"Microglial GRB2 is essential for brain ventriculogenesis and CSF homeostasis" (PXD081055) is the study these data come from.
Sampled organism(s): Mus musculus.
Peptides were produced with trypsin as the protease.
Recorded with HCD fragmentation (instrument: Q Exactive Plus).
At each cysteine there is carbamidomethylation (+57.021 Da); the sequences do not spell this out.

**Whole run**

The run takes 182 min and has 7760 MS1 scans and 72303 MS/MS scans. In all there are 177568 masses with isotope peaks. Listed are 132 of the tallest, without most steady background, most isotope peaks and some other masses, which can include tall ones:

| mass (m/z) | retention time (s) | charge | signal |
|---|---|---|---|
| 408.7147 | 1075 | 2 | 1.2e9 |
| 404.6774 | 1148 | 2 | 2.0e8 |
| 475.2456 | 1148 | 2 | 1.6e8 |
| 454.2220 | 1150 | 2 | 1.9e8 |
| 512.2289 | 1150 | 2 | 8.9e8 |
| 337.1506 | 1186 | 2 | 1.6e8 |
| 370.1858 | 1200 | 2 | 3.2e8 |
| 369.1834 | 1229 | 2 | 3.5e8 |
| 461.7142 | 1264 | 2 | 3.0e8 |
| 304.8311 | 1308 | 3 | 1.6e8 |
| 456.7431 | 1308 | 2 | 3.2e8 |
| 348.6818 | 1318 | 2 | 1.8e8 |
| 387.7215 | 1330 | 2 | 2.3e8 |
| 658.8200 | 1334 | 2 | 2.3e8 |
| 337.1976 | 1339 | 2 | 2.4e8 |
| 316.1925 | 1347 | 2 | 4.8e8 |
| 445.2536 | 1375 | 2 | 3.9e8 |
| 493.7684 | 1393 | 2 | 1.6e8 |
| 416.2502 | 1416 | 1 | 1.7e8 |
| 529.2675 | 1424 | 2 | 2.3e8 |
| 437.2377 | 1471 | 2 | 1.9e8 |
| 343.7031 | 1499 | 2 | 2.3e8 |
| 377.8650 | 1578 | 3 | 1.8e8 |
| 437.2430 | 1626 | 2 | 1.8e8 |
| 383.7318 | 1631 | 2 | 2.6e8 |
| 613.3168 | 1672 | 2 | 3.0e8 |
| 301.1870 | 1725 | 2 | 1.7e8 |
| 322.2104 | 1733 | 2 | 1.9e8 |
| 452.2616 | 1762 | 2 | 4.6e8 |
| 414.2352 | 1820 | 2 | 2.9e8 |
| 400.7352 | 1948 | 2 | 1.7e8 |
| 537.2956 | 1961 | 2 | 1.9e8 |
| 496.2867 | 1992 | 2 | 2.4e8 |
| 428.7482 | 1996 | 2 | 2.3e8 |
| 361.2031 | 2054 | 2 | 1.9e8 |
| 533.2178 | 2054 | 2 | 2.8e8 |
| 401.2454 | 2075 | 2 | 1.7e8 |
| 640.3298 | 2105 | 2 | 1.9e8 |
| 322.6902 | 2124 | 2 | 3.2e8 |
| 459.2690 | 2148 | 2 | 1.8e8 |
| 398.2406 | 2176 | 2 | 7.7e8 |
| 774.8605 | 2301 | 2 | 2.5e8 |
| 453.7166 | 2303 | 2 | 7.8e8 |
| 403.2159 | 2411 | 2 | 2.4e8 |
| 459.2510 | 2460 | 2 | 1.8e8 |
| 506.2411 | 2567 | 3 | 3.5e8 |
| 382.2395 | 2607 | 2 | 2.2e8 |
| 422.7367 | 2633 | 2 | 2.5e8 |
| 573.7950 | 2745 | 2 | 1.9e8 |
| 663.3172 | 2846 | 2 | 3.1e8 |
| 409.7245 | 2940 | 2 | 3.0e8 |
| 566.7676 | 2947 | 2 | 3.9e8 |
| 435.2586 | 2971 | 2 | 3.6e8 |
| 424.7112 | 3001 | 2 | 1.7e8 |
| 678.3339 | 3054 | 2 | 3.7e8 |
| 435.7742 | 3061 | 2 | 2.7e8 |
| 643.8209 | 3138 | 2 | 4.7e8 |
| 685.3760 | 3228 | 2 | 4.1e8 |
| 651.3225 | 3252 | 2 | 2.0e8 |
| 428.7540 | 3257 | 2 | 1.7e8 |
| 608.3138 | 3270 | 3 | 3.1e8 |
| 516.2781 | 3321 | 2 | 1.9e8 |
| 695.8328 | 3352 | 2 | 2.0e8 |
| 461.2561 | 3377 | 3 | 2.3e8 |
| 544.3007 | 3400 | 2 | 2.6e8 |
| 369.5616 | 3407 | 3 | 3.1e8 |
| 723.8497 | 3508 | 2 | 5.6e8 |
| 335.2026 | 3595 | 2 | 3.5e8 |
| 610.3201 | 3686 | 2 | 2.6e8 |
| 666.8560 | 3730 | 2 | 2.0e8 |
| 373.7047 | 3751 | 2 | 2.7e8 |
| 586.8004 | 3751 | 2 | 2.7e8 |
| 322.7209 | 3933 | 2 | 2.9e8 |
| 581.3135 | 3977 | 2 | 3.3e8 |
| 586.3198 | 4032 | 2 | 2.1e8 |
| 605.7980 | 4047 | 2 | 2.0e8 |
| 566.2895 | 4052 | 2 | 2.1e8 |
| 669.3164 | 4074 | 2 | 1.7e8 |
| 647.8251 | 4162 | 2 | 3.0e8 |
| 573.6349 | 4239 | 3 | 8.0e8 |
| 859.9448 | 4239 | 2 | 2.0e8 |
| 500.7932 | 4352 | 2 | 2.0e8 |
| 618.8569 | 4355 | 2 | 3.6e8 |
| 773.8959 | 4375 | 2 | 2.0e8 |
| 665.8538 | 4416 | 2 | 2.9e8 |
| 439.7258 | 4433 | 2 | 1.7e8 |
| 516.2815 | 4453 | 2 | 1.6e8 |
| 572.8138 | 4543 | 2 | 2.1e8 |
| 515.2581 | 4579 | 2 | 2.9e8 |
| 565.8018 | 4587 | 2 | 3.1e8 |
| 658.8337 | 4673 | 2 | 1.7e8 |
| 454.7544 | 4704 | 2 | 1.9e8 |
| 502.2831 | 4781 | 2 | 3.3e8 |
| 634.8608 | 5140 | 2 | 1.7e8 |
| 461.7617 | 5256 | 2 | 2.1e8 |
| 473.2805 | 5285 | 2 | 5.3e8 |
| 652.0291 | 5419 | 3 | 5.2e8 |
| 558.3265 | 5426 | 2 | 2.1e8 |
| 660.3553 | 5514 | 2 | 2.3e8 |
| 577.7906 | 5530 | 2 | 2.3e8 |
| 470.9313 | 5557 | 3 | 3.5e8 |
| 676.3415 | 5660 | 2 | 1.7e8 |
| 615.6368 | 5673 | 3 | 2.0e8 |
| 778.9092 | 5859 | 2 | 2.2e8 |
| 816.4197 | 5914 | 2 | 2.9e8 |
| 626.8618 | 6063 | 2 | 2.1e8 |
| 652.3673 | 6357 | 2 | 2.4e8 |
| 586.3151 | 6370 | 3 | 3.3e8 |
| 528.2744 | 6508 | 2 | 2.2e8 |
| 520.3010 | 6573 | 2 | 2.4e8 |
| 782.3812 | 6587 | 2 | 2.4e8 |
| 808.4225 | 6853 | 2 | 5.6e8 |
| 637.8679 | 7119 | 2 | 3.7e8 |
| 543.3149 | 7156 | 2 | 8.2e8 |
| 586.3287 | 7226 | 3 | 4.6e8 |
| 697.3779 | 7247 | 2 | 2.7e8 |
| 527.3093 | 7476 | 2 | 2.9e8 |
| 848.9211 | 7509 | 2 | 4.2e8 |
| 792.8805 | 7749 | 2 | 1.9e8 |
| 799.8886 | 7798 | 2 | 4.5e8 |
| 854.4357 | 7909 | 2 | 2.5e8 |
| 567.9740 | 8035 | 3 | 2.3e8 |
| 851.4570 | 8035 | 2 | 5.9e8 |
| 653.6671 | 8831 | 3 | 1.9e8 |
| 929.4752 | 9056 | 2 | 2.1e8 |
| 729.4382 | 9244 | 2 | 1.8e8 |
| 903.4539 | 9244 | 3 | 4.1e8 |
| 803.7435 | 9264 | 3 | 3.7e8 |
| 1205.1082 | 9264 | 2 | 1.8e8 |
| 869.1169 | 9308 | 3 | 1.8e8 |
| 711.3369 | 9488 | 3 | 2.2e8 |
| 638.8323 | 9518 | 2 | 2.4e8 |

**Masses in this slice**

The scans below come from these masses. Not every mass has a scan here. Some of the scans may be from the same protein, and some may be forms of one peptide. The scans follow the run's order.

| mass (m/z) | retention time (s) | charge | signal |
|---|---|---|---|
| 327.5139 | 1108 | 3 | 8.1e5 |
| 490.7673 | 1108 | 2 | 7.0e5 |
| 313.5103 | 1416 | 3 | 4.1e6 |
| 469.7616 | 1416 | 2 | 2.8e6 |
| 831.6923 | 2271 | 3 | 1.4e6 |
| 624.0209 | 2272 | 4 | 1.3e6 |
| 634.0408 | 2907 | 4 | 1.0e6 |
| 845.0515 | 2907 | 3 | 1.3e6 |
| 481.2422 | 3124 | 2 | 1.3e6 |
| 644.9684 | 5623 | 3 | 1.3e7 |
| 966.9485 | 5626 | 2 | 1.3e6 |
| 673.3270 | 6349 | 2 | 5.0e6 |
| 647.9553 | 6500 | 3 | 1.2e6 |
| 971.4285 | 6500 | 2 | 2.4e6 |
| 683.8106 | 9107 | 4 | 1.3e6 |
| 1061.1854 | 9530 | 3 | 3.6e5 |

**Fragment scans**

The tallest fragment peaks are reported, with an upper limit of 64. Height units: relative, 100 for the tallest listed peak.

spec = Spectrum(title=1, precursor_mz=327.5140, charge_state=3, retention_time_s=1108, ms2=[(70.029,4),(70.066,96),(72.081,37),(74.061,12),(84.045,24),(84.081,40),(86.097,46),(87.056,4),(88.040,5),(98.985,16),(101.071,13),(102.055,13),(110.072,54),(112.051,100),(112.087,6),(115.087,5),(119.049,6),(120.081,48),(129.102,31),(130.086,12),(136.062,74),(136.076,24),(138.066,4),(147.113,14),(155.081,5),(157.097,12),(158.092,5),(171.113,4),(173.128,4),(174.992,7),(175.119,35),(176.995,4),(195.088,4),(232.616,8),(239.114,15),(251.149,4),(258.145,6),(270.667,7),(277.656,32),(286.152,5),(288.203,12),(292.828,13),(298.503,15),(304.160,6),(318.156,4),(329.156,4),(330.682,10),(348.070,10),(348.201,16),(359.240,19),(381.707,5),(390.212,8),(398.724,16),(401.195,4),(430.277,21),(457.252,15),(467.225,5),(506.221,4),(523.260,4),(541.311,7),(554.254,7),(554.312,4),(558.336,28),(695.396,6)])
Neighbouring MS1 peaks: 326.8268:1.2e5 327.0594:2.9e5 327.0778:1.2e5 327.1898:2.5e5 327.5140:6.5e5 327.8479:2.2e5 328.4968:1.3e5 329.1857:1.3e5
Best candidate: SPTHQAALR
ID confidence: firm, 99%
Alternative assignments: none found
Source protein: Seizure protein 6 (Sez6, Q7TSK2)
Annotation: 175.119 -> y1, 288.203 -> y2, 359.240 -> y3, 430.277 -> y4, 558.336 -> y5, 695.396 -> y6, 348.201 -> y6^2+, 398.724 -> y7^2+, 298.503 -> y8^3+, 158.092 -> y1-17, 541.311 -> y5-17, 390.212 -> y7-17^2+, 157.097 -> a2, 258.145 -> a3, 70.066 -> Imm-P, 74.061 -> Imm-T, 84.045 -> Imm-Q-17, 86.097 -> Imm-L/I, 101.071 -> Imm-Q, 110.072 -> Imm-H, 112.087 -> Imm-R-17

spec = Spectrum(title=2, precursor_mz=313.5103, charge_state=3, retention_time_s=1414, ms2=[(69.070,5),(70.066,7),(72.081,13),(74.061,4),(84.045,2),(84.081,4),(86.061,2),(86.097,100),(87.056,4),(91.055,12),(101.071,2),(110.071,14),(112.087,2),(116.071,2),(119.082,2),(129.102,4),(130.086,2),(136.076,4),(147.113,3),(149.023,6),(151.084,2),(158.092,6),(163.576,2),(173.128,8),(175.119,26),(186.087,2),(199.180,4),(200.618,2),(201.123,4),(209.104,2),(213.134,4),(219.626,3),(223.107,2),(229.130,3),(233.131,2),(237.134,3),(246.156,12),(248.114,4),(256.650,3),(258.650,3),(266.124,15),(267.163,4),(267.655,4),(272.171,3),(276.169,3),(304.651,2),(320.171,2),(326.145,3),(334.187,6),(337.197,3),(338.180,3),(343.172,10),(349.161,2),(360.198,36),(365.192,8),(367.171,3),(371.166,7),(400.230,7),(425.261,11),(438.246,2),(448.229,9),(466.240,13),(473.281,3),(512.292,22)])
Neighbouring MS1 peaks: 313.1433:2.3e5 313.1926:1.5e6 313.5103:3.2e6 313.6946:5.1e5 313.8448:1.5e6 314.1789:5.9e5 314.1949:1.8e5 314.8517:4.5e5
Best candidate: GAHVTINAR
ID confidence: firm, 99%
Alternative assignments: none found
Source protein: Drebrin-like protein (Dbnl, Q62418)
Annotation: 175.119 -> y1, 246.156 -> y2, 360.198 -> y3, 473.281 -> y4, 266.124 -> b3, 365.192 -> b4, 466.240 -> b5, 158.092 -> y1-17, 229.130 -> y2-17, 343.172 -> y3-17, 248.114 -> b3-18, 448.229 -> b5-18, 338.180 -> b7-18^2+, 101.071 -> a2, 337.197 -> a4, 438.246 -> a5, 173.128 -> internal VT-28, 186.087 -> internal NA, 201.123 -> internal VT, 209.104 -> internal AH, 237.134 -> internal HV, 72.081 -> Imm-V, 74.061 -> Imm-T, 86.097 -> Imm-L/I, 87.056 -> Imm-N, 110.071 -> Imm-H, 112.087 -> Imm-R-17

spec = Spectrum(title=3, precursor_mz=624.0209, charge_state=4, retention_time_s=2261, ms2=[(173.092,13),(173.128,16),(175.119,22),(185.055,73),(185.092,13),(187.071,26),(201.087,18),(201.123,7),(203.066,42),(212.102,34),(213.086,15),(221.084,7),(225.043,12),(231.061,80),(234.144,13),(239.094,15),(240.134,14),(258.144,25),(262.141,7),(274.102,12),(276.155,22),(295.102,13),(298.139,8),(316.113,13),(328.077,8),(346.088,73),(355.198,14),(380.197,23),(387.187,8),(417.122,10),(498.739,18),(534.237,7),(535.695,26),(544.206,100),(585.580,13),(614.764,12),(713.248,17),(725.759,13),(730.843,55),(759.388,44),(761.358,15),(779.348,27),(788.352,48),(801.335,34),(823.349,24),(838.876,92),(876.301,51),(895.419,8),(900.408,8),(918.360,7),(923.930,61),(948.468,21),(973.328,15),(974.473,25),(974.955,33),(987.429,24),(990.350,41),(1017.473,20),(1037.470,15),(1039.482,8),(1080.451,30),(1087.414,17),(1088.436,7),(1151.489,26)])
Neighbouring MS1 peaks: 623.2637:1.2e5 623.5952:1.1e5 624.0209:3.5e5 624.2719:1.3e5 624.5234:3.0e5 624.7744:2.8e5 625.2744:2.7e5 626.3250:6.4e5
Best candidate: DDDAETGLTDGEEKEEPKEEEK
ID confidence: firm, 99%
Alternative assignments: none found
Source protein: Synaptotagmin-1 (Syt1, P46096)
Annotation: 276.155 -> y2, 534.237 -> y4, 759.388 -> y6, 380.197 -> y6^2+, 1017.473 -> y8, 730.843 -> y12^2+, 788.352 -> y13^2+, 838.876 -> y14^2+, 895.419 -> y15^2+, 923.930 -> y16^2+, 231.061 -> b2, 346.088 -> b3, 417.122 -> b4, 918.360 -> b9, 258.144 -> y2-18, 387.187 -> y3-18, 779.348 -> y13-18^2+, 328.077 -> b3-18, 203.066 -> a2, 173.092 -> internal AE-28, 187.071 -> internal DA, 201.087 -> internal AE, 274.102 -> internal TDG, 316.113 -> internal DAE, 355.198 -> internal EPK

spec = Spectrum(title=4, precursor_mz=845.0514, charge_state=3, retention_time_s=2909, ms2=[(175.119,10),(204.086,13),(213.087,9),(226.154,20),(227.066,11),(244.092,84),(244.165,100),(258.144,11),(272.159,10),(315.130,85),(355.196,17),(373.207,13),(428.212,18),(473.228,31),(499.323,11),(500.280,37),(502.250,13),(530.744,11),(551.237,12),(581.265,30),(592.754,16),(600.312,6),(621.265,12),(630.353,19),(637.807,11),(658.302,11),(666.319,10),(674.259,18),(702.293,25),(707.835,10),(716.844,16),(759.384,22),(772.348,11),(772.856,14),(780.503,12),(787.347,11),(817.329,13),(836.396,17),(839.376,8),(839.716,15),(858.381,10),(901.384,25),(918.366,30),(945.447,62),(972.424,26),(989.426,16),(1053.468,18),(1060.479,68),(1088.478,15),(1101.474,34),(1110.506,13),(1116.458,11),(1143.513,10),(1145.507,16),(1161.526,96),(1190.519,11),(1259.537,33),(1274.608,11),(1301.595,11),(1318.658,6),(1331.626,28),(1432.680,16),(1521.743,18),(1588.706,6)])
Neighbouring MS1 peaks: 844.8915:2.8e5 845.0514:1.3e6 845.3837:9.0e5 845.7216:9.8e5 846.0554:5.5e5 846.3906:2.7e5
Best candidate: DQALKDDDAETGLTDGEEKEEPK
ID confidence: firm, 99%
Alternative assignments: none found
Source protein: Synaptotagmin-1 (Syt1, P46096)
Annotation: 244.165 -> y2, 373.207 -> y3, 502.250 -> y4, 630.353 -> y5, 759.384 -> y6, 945.447 -> y8, 473.228 -> y8^2+, 1060.479 -> y9, 530.744 -> y9^2+, 1161.526 -> y10, 581.265 -> y10^2+, 1274.608 -> y11, 637.807 -> y11^2+, 1331.626 -> y12, 666.319 -> y12^2+, 1432.680 -> y13, 716.844 -> y13^2+, 989.426 -> y18^2+, 1053.468 -> y19^2+, 244.092 -> b2, 315.130 -> b3, 428.212 -> b4, 901.384 -> b8, 972.424 -> b9, 1101.474 -> b10, 551.237 -> b10^2+, 1259.537 -> b12, 1588.706 -> b15, 1145.507 -> b21^2+, 226.154 -> y2-18, 355.196 -> y3-18, 1143.513 -> y10-18, 707.835 -> y13-18^2+, 772.856 -> y14-17^2+, 227.066 -> b2-17, 592.754 -> b11-18^2+, 621.265 -> b12-18^2+, 839.376 -> p-17^3+, 258.144 -> internal EK, 272.159 -> internal TGL, 839.716 -> p-17^3+ isotope

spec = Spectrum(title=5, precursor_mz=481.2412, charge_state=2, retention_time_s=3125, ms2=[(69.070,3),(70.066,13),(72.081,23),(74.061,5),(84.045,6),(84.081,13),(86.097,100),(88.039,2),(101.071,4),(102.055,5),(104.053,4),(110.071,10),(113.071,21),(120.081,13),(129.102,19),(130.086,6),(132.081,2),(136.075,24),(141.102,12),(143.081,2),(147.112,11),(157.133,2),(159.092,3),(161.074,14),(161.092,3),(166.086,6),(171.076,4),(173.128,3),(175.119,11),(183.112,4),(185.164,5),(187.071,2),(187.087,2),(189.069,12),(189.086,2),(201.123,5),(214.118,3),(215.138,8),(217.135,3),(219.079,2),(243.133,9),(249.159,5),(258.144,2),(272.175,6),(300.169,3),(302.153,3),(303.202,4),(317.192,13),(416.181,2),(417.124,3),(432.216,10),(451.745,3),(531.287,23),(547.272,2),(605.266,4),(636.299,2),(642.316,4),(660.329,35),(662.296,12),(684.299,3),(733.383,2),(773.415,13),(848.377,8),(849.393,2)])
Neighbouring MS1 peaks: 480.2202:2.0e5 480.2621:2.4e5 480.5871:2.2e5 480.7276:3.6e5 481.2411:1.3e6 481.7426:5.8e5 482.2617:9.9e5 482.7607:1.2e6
Best candidate: GMIEVDAAR
ID confidence: firm, 99%
Alternative assignments: none found
Source protein: Serine/threonine-protein kinase BRSK2 (Brsk2, Q69Z98)
Annotation: 175.119 -> y1, 317.192 -> y3, 432.216 -> y4, 531.287 -> y5, 660.329 -> y6, 773.415 -> y7, 189.069 -> b2, 302.153 -> b3, 300.169 -> y3-17, 642.316 -> y6-18, 161.074 -> a2, 143.081 -> internal AA, 187.071 -> internal DA, 215.138 -> internal IE-28, 243.133 -> internal IE, 72.081 -> Imm-V, 84.045 -> Imm-E-18, 86.097 -> Imm-L/I, 88.039 -> Imm-D, 102.055 -> Imm-E, 104.053 -> Imm-M

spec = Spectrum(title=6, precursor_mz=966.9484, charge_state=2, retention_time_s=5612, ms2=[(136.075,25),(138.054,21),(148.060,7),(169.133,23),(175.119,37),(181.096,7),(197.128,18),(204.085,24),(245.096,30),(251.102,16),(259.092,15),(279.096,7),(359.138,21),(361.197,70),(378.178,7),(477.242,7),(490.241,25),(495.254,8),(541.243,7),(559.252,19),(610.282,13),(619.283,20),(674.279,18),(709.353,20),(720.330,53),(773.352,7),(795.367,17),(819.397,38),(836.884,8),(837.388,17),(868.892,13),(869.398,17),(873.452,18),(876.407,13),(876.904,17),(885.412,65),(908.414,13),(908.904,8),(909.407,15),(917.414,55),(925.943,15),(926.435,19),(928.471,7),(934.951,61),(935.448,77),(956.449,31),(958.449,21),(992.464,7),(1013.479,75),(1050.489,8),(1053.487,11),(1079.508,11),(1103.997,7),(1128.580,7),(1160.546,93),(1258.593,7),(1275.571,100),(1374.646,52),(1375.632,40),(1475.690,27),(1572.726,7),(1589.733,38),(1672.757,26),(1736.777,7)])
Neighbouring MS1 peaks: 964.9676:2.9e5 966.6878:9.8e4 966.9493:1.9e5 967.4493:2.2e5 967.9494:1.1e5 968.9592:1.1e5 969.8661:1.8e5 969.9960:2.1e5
Best candidate: VPM[Oxidation]NTVDFGHVTEEWR
ID confidence: firm, 99%
Alternative assignments: none found
Source protein: Synaptotagmin-1 (Syt1, P46096)
Annotation: 175.119 -> y1, 361.197 -> y2, 490.241 -> y3, 619.283 -> y4, 720.330 -> y5, 819.397 -> y6, 956.449 -> y7, 1013.479 -> y8, 1160.546 -> y9, 1275.571 -> y10, 1374.646 -> y11, 1475.690 -> y12, 1589.733 -> y13, 795.367 -> y13^2+, 1736.777 -> y14, 868.892 -> y14^2+, 917.414 -> y15^2+, 197.128 -> b2, 559.252 -> b5, 773.352 -> b7, 836.884 -> y14-64^2+, 885.412 -> y15-64^2+, 908.414 -> y15-18^2+, 908.904 -> y15-17^2+, 495.254 -> b5-64, 541.243 -> b5-18, 709.353 -> b7-64, 169.133 -> a2, 934.951 -> p-64^2+, 958.449 -> p-17^2+, 245.096 -> internal PM[Oxidation], 259.092 -> internal EE, 359.138 -> internal PM[Oxidation]N, 674.279 -> internal PM[Oxidation]NTVD, 869.398 -> y14^2+ isotope, 909.407 -> y15-17^2+ isotope, 935.448 -> p-64^2+ isotope

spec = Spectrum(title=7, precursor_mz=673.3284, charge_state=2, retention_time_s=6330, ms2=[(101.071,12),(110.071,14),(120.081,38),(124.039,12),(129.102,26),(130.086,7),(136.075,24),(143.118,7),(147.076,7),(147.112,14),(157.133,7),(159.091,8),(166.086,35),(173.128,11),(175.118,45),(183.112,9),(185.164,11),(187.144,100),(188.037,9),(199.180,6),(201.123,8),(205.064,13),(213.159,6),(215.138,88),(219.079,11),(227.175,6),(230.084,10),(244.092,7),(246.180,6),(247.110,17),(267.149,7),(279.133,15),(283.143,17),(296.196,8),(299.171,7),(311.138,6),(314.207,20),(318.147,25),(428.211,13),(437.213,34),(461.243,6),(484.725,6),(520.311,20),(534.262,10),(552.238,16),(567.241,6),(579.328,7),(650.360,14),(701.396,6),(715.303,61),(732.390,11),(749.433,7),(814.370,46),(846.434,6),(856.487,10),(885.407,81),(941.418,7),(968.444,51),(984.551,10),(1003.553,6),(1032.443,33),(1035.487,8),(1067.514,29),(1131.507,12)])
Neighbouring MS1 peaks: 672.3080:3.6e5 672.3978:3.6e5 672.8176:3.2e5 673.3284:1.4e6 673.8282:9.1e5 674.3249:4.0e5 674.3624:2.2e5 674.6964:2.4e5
Best candidate: TLVM[Oxidation]AVYDFDR
ID confidence: firm, 99%
Alternative assignments: none found
Source protein: Synaptotagmin-1 (Syt1, P46096)
Annotation: 175.118 -> y1, 437.213 -> y3, 552.238 -> y4, 715.303 -> y5, 814.370 -> y6, 885.407 -> y7, 1032.443 -> y8, 1131.507 -> y9, 215.138 -> b2, 314.207 -> b3, 461.243 -> b4, 968.444 -> y8-64, 1067.514 -> y9-64, 296.196 -> b3-18, 187.144 -> a2, 185.164 -> internal LV-28, 213.159 -> internal LV, 219.079 -> internal M[Oxidation]A, 247.110 -> internal VM[Oxidation], 318.147 -> internal VM[Oxidation]A, 120.081 -> Imm-F, 136.075 -> Imm-Y

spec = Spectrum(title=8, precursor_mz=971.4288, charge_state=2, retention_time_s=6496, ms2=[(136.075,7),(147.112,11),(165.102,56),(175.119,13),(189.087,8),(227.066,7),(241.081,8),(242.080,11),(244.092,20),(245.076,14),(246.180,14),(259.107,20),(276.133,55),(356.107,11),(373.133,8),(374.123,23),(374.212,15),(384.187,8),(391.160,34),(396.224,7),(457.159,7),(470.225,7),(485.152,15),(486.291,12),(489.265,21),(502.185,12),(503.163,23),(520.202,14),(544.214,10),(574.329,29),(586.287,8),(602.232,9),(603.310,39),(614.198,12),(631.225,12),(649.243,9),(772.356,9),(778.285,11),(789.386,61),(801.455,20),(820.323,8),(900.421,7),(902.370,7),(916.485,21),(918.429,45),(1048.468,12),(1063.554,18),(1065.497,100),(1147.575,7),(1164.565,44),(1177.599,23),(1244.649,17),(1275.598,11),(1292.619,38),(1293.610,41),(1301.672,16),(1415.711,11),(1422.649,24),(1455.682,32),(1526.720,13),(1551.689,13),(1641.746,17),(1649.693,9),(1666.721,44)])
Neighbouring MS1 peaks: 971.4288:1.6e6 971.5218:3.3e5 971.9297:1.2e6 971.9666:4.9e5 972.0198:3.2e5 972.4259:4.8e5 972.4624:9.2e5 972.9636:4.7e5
Best candidate: FQDEEEVFEWNNEVK
ID confidence: firm, 99%
Alternative assignments: none found
Source protein: Alpha-aminoadipic semialdehyde dehydrogenase (Aldh7a1, Q9DBF1)
Annotation: 147.112 -> y1, 246.180 -> y2, 489.265 -> y4, 603.310 -> y5, 789.386 -> y6, 918.429 -> y7, 1065.497 -> y8, 1164.565 -> y9, 1293.610 -> y10, 1422.649 -> y11, 1551.689 -> y12, 1666.721 -> y13, 276.133 -> b2, 391.160 -> b3, 520.202 -> b4, 649.243 -> b5, 778.285 -> b6, 586.287 -> y5-17, 772.356 -> y6-17, 900.421 -> y7-18, 1048.468 -> y8-17, 1275.598 -> y10-18, 1649.693 -> y13-17, 259.107 -> b2-17, 227.066 -> internal DE-18, 244.092 -> internal QD, 245.076 -> internal DE, 373.133 -> internal QDE, 503.163 -> internal DEEE, 544.214 -> internal EWNN
Apparently also in the isolation window: TSIDAYDNFDNISLAQR, charge 2, m/z 971.96; its peaks: 175.119 -> y1, 189.087 -> b2, 374.212 -> y3, 574.329 -> y5, 801.455 -> y7, 916.485 -> y8, 1063.554 -> y9, 1177.599 -> y10, 1292.619 -> y11, 1455.682 -> y12, 1526.720 -> y13, 1641.746 -> y14

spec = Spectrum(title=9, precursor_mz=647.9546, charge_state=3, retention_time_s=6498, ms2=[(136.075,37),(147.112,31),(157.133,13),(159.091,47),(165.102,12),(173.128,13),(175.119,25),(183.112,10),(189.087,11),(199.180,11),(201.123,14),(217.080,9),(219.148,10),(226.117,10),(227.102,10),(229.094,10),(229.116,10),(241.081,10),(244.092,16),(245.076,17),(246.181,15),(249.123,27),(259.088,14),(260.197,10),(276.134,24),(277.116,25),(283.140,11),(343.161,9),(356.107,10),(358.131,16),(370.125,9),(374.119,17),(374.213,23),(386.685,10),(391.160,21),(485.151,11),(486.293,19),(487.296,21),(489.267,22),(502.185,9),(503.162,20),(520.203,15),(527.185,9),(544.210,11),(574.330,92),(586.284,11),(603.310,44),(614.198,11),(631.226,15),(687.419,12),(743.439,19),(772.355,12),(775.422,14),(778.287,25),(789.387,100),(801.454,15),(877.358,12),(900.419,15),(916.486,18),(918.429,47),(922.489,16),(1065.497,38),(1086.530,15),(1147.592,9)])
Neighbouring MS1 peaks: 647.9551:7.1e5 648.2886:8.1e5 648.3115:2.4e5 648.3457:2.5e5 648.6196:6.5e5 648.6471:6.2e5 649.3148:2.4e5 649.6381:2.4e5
Same neutral mass as scan 8, in a different charge state and at about the same time. The peaks in common include scan 8's b6, y1, y2, y4, y5, y6, y7 and y8.
Best candidate: FQDEEEVFEWNNEVK
ID confidence: firm, 99%
Alternative assignments: none found
Source protein: Alpha-aminoadipic semialdehyde dehydrogenase (Aldh7a1, Q9DBF1)
Annotation: 147.112 -> y1, 246.181 -> y2, 489.267 -> y4, 603.310 -> y5, 789.387 -> y6, 918.429 -> y7, 1065.497 -> y8, 276.134 -> b2, 391.160 -> b3, 520.203 -> b4, 778.287 -> b6, 877.358 -> b7, 586.284 -> y5-17, 772.355 -> y6-17, 386.685 -> y6-17^2+, 900.419 -> y7-18, 201.123 -> internal EV-28, 217.080 -> internal DE-28, 229.094 -> internal NN, 229.116 -> internal EV, 244.092 -> internal QD, 245.076 -> internal DE, 249.123 -> internal FE-28, 277.116 -> internal FE, 343.161 -> internal NEV, 356.107 -> internal DEE-18, 374.119 -> internal DEE, 503.162 -> internal DEEE, 544.210 -> internal EWNN, 159.091 -> Imm-W
Apparently also in the isolation window: TSIDAYDNFDNISLAQR, charge 3, m/z 648.31; its peaks: 175.119 -> y1, 189.087 -> b2, 374.213 -> y3, 487.296 -> y4, 574.330 -> y5, 801.454 -> y7, 916.486 -> y8

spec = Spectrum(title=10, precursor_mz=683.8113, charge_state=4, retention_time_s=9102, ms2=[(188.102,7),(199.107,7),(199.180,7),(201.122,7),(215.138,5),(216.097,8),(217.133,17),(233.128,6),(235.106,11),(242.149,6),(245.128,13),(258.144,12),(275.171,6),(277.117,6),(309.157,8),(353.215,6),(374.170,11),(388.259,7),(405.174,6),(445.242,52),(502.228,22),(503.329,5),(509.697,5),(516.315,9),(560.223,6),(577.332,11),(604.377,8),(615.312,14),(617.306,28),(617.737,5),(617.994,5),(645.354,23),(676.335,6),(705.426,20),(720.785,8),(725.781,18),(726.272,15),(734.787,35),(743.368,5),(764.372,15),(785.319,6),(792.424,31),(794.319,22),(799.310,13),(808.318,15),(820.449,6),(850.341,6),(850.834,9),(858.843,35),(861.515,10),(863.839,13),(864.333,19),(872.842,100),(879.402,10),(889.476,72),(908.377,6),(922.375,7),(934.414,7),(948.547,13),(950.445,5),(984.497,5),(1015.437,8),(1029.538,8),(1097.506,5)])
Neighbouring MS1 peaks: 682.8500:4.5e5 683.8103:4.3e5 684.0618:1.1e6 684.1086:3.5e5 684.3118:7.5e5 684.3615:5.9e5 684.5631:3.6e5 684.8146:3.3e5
Best candidate: NTLNPYYNESFSFEVPFEQIQK plus a calcium ion in place of two protons (+37.947 Da), site not determined
ID confidence: tentative, 40%
Alternative assignments: none found
Source protein: Synaptotagmin-1 (Syt1, P46096), if the peptide is right
Annotation: 275.171 -> y2, 388.259 -> y3, 516.315 -> y4, 645.354 -> y5, 792.424 -> y6, 889.476 -> y7, 445.242 -> y7^2+, 1015.437 -> y16^2+, 216.097 -> b2, 258.144 -> y2-17, 188.102 -> a2, 374.170 -> internal PFE, 405.174 -> internal FEQ, 502.228 -> internal PFEQ, 615.312 -> internal PFEQI, 743.368 -> internal PFEQIQ

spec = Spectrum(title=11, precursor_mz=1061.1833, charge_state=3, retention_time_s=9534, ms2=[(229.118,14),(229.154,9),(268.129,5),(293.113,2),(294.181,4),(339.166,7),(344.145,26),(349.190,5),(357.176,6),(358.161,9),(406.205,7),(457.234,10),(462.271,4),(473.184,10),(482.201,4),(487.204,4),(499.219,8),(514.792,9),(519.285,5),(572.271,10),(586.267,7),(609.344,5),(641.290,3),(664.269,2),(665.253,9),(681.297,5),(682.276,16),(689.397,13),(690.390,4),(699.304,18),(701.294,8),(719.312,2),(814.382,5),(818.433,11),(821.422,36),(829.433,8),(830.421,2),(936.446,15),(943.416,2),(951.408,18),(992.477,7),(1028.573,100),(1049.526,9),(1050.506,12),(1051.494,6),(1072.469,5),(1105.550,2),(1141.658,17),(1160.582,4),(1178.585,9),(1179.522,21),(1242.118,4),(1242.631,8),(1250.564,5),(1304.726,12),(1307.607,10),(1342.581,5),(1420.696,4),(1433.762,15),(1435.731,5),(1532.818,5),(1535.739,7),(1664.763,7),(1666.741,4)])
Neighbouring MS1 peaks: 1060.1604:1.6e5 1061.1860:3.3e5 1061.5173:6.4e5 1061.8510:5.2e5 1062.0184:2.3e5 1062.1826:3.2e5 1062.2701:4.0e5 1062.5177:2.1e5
Best candidate: NGNNVEAPPVYDSYEVEYLPIEGLLSSGR
ID confidence: good, 90%
Alternative assignments: none found
Source protein: Seizure protein 6 (Sez6, Q7TSK2)
Annotation: 406.205 -> y4, 519.285 -> y5, 689.397 -> y7, 818.433 -> y8, 1028.573 -> y10, 514.792 -> y10^2+, 1141.658 -> y11, 1304.726 -> y12, 1433.762 -> y13, 1532.818 -> y14, 1242.118 -> y22^2+, 499.219 -> b5, 699.304 -> b7, 992.477 -> b10, 482.201 -> b5-17, 681.297 -> b7-18, 682.276 -> b7-17, 229.118 -> internal VE, 293.113 -> internal YE, 294.181 -> internal PPV, 358.161 -> internal EVE, 572.271 -> internal PPVYD

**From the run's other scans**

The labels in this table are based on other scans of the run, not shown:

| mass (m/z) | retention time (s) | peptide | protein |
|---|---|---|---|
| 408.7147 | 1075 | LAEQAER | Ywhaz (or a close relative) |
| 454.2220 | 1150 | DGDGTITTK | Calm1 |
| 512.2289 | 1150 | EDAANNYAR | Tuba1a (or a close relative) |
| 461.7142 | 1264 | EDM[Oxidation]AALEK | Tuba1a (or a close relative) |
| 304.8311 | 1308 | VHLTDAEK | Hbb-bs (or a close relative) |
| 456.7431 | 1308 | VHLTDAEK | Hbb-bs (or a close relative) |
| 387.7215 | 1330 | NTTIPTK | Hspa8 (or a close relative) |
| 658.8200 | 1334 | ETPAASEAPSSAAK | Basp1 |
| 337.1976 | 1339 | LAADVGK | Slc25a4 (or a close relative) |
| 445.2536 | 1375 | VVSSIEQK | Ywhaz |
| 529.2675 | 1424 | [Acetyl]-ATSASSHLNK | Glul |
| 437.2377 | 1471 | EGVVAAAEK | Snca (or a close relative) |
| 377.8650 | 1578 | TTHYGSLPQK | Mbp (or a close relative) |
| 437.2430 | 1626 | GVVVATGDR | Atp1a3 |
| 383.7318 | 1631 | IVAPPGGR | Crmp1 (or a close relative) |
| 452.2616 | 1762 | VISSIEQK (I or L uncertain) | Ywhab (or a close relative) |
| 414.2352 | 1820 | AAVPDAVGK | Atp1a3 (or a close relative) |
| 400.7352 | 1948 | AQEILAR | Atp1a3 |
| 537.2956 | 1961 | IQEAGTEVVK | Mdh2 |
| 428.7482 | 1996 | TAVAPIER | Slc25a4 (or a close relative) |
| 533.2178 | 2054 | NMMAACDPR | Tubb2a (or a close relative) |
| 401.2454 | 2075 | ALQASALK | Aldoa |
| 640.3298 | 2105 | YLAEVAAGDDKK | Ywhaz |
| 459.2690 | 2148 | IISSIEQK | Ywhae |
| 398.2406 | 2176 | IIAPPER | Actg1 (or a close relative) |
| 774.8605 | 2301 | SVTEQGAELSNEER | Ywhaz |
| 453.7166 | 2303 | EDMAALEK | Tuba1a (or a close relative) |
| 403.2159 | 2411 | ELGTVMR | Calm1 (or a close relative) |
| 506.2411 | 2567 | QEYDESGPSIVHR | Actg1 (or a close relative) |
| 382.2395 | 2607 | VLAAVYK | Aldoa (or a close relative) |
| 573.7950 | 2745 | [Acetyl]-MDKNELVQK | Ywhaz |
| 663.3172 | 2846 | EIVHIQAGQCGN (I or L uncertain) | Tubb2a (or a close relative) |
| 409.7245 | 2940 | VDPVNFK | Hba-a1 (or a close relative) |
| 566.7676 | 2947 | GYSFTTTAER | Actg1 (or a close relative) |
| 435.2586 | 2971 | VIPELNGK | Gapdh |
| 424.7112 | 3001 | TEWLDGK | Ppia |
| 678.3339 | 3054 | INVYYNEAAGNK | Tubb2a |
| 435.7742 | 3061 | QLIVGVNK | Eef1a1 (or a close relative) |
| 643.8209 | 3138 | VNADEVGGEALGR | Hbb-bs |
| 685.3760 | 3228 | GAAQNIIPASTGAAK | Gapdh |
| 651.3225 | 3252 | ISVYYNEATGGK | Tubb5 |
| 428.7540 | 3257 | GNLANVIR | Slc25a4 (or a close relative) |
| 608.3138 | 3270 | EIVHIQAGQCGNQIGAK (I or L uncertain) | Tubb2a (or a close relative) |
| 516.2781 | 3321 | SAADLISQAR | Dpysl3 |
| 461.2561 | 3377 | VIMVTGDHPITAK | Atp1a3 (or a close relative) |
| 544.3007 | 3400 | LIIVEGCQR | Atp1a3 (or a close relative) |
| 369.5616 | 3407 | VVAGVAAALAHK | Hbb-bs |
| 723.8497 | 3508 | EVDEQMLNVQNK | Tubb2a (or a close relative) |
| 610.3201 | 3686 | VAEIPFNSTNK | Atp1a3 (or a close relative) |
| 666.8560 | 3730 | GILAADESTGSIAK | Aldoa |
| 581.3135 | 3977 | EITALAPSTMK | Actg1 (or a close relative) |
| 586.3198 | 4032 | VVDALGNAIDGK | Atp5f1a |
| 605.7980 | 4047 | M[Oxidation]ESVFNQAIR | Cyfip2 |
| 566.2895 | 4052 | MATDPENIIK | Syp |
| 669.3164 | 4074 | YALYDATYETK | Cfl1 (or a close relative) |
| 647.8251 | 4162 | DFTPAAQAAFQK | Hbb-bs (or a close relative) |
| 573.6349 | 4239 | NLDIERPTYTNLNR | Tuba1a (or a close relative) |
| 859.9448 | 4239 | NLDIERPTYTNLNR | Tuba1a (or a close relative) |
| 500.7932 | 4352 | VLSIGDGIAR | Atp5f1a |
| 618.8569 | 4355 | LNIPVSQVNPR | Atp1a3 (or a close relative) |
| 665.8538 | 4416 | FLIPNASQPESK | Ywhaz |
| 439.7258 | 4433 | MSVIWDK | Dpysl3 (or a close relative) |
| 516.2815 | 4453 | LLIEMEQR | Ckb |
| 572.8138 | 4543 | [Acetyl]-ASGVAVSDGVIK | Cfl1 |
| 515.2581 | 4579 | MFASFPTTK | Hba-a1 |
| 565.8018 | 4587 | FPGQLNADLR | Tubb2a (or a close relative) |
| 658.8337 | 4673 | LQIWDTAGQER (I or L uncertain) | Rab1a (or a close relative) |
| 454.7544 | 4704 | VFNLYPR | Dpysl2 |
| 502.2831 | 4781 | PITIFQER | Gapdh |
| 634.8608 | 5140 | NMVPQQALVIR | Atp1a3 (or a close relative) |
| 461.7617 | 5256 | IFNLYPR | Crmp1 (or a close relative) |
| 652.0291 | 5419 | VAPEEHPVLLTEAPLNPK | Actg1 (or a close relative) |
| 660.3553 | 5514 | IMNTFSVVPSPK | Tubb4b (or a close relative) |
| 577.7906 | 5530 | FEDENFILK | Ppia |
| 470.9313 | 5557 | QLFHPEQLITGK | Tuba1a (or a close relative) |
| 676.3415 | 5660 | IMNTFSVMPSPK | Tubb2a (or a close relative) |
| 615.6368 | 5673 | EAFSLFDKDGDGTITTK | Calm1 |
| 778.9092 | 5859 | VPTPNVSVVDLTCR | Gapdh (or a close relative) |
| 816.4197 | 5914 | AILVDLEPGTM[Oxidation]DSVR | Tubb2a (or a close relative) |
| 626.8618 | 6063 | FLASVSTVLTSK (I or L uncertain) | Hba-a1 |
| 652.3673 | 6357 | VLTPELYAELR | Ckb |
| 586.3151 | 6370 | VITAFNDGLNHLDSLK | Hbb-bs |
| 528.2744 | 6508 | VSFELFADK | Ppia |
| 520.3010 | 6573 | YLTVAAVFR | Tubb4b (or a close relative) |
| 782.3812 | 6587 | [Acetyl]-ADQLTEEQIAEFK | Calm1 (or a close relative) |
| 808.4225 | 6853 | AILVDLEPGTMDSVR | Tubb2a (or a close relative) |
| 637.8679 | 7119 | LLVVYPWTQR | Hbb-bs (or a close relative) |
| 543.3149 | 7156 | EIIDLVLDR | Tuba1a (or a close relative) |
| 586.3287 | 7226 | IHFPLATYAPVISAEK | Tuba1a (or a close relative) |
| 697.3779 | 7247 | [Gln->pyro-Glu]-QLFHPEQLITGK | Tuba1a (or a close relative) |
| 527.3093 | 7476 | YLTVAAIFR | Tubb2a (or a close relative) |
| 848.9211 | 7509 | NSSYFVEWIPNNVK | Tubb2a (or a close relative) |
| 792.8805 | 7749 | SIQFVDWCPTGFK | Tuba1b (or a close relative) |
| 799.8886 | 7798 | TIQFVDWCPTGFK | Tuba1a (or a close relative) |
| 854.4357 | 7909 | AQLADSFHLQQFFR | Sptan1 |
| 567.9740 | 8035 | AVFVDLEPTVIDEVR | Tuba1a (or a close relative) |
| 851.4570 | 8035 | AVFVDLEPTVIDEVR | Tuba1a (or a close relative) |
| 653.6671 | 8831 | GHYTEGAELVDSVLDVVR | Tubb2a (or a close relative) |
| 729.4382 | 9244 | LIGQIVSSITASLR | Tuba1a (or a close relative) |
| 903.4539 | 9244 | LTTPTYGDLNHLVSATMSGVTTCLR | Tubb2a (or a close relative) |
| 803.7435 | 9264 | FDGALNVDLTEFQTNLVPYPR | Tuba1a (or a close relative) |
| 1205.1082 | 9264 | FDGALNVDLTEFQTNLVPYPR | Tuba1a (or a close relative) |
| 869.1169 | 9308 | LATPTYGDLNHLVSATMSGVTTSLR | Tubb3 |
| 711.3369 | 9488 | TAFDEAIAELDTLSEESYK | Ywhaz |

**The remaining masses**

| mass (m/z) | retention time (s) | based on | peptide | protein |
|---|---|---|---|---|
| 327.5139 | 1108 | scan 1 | SPTHQAALR | Sez6 |
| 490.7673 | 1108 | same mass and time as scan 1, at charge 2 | SPTHQAALR | Sez6 |
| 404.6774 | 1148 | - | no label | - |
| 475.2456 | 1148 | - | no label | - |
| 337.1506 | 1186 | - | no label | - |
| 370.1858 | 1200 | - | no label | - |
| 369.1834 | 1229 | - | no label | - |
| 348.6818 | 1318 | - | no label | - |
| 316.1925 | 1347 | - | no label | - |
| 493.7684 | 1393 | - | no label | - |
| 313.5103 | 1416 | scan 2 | GAHVTINAR | Dbnl |
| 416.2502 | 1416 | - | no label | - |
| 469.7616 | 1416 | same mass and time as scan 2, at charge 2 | GAHVTINAR | Dbnl |
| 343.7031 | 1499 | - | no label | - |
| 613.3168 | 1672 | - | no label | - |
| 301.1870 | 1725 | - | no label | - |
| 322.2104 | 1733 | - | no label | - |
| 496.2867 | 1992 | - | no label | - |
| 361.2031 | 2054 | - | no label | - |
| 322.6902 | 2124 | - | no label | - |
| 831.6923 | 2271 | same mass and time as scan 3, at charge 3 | DDDAETGLTDGEEKEEPKEEEK | Syt1 |
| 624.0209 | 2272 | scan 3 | DDDAETGLTDGEEKEEPKEEEK | Syt1 |
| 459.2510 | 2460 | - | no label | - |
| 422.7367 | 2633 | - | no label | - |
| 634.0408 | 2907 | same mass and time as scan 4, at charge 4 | DQALKDDDAETGLTDGEEKEEPK | Syt1 |
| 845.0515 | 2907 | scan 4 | DQALKDDDAETGLTDGEEKEEPK | Syt1 |
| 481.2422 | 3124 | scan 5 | GMIEVDAAR | Brsk2 |
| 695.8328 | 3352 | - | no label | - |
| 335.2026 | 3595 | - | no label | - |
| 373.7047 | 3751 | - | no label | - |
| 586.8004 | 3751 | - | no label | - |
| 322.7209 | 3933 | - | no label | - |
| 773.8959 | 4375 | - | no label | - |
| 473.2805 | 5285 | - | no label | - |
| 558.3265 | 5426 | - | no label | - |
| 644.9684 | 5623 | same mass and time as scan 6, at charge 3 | VPM[Oxidation]NTVDFGHVTEEWR | Syt1 |
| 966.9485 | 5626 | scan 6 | VPM[Oxidation]NTVDFGHVTEEWR | Syt1 |
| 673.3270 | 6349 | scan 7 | TLVM[Oxidation]AVYDFDR | Syt1 |
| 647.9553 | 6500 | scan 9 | FQDEEEVFEWNNEVK | Aldh7a1 |
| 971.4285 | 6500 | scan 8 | FQDEEEVFEWNNEVK | Aldh7a1 |
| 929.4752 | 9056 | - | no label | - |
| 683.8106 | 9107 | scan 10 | NTLNPYYNESFSFEVPFEQIQK with a calcium ion in place of two protons (+37.947 Da) (unlocalised) (only a guess) | Syt1, if the peptide is right |
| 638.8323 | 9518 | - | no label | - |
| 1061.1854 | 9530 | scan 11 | NGNNVEAPPVYDSYEVEYLPIEGLLSSGR | Sez6 |

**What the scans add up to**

- Scans 1 and 11: 2 peptides of Seizure protein 6 (Sez6, Q7TSK2). These scans cover residues 322-330 and 472-500 of its 991 residues.
- Scans 3, 4, 6 and 7: 4 peptides of Synaptotagmin-1 (Syt1, P46096). These scans cover residues 115-141, 223-233 and 245-260 of its 421 residues. Scan 10 may belong here too.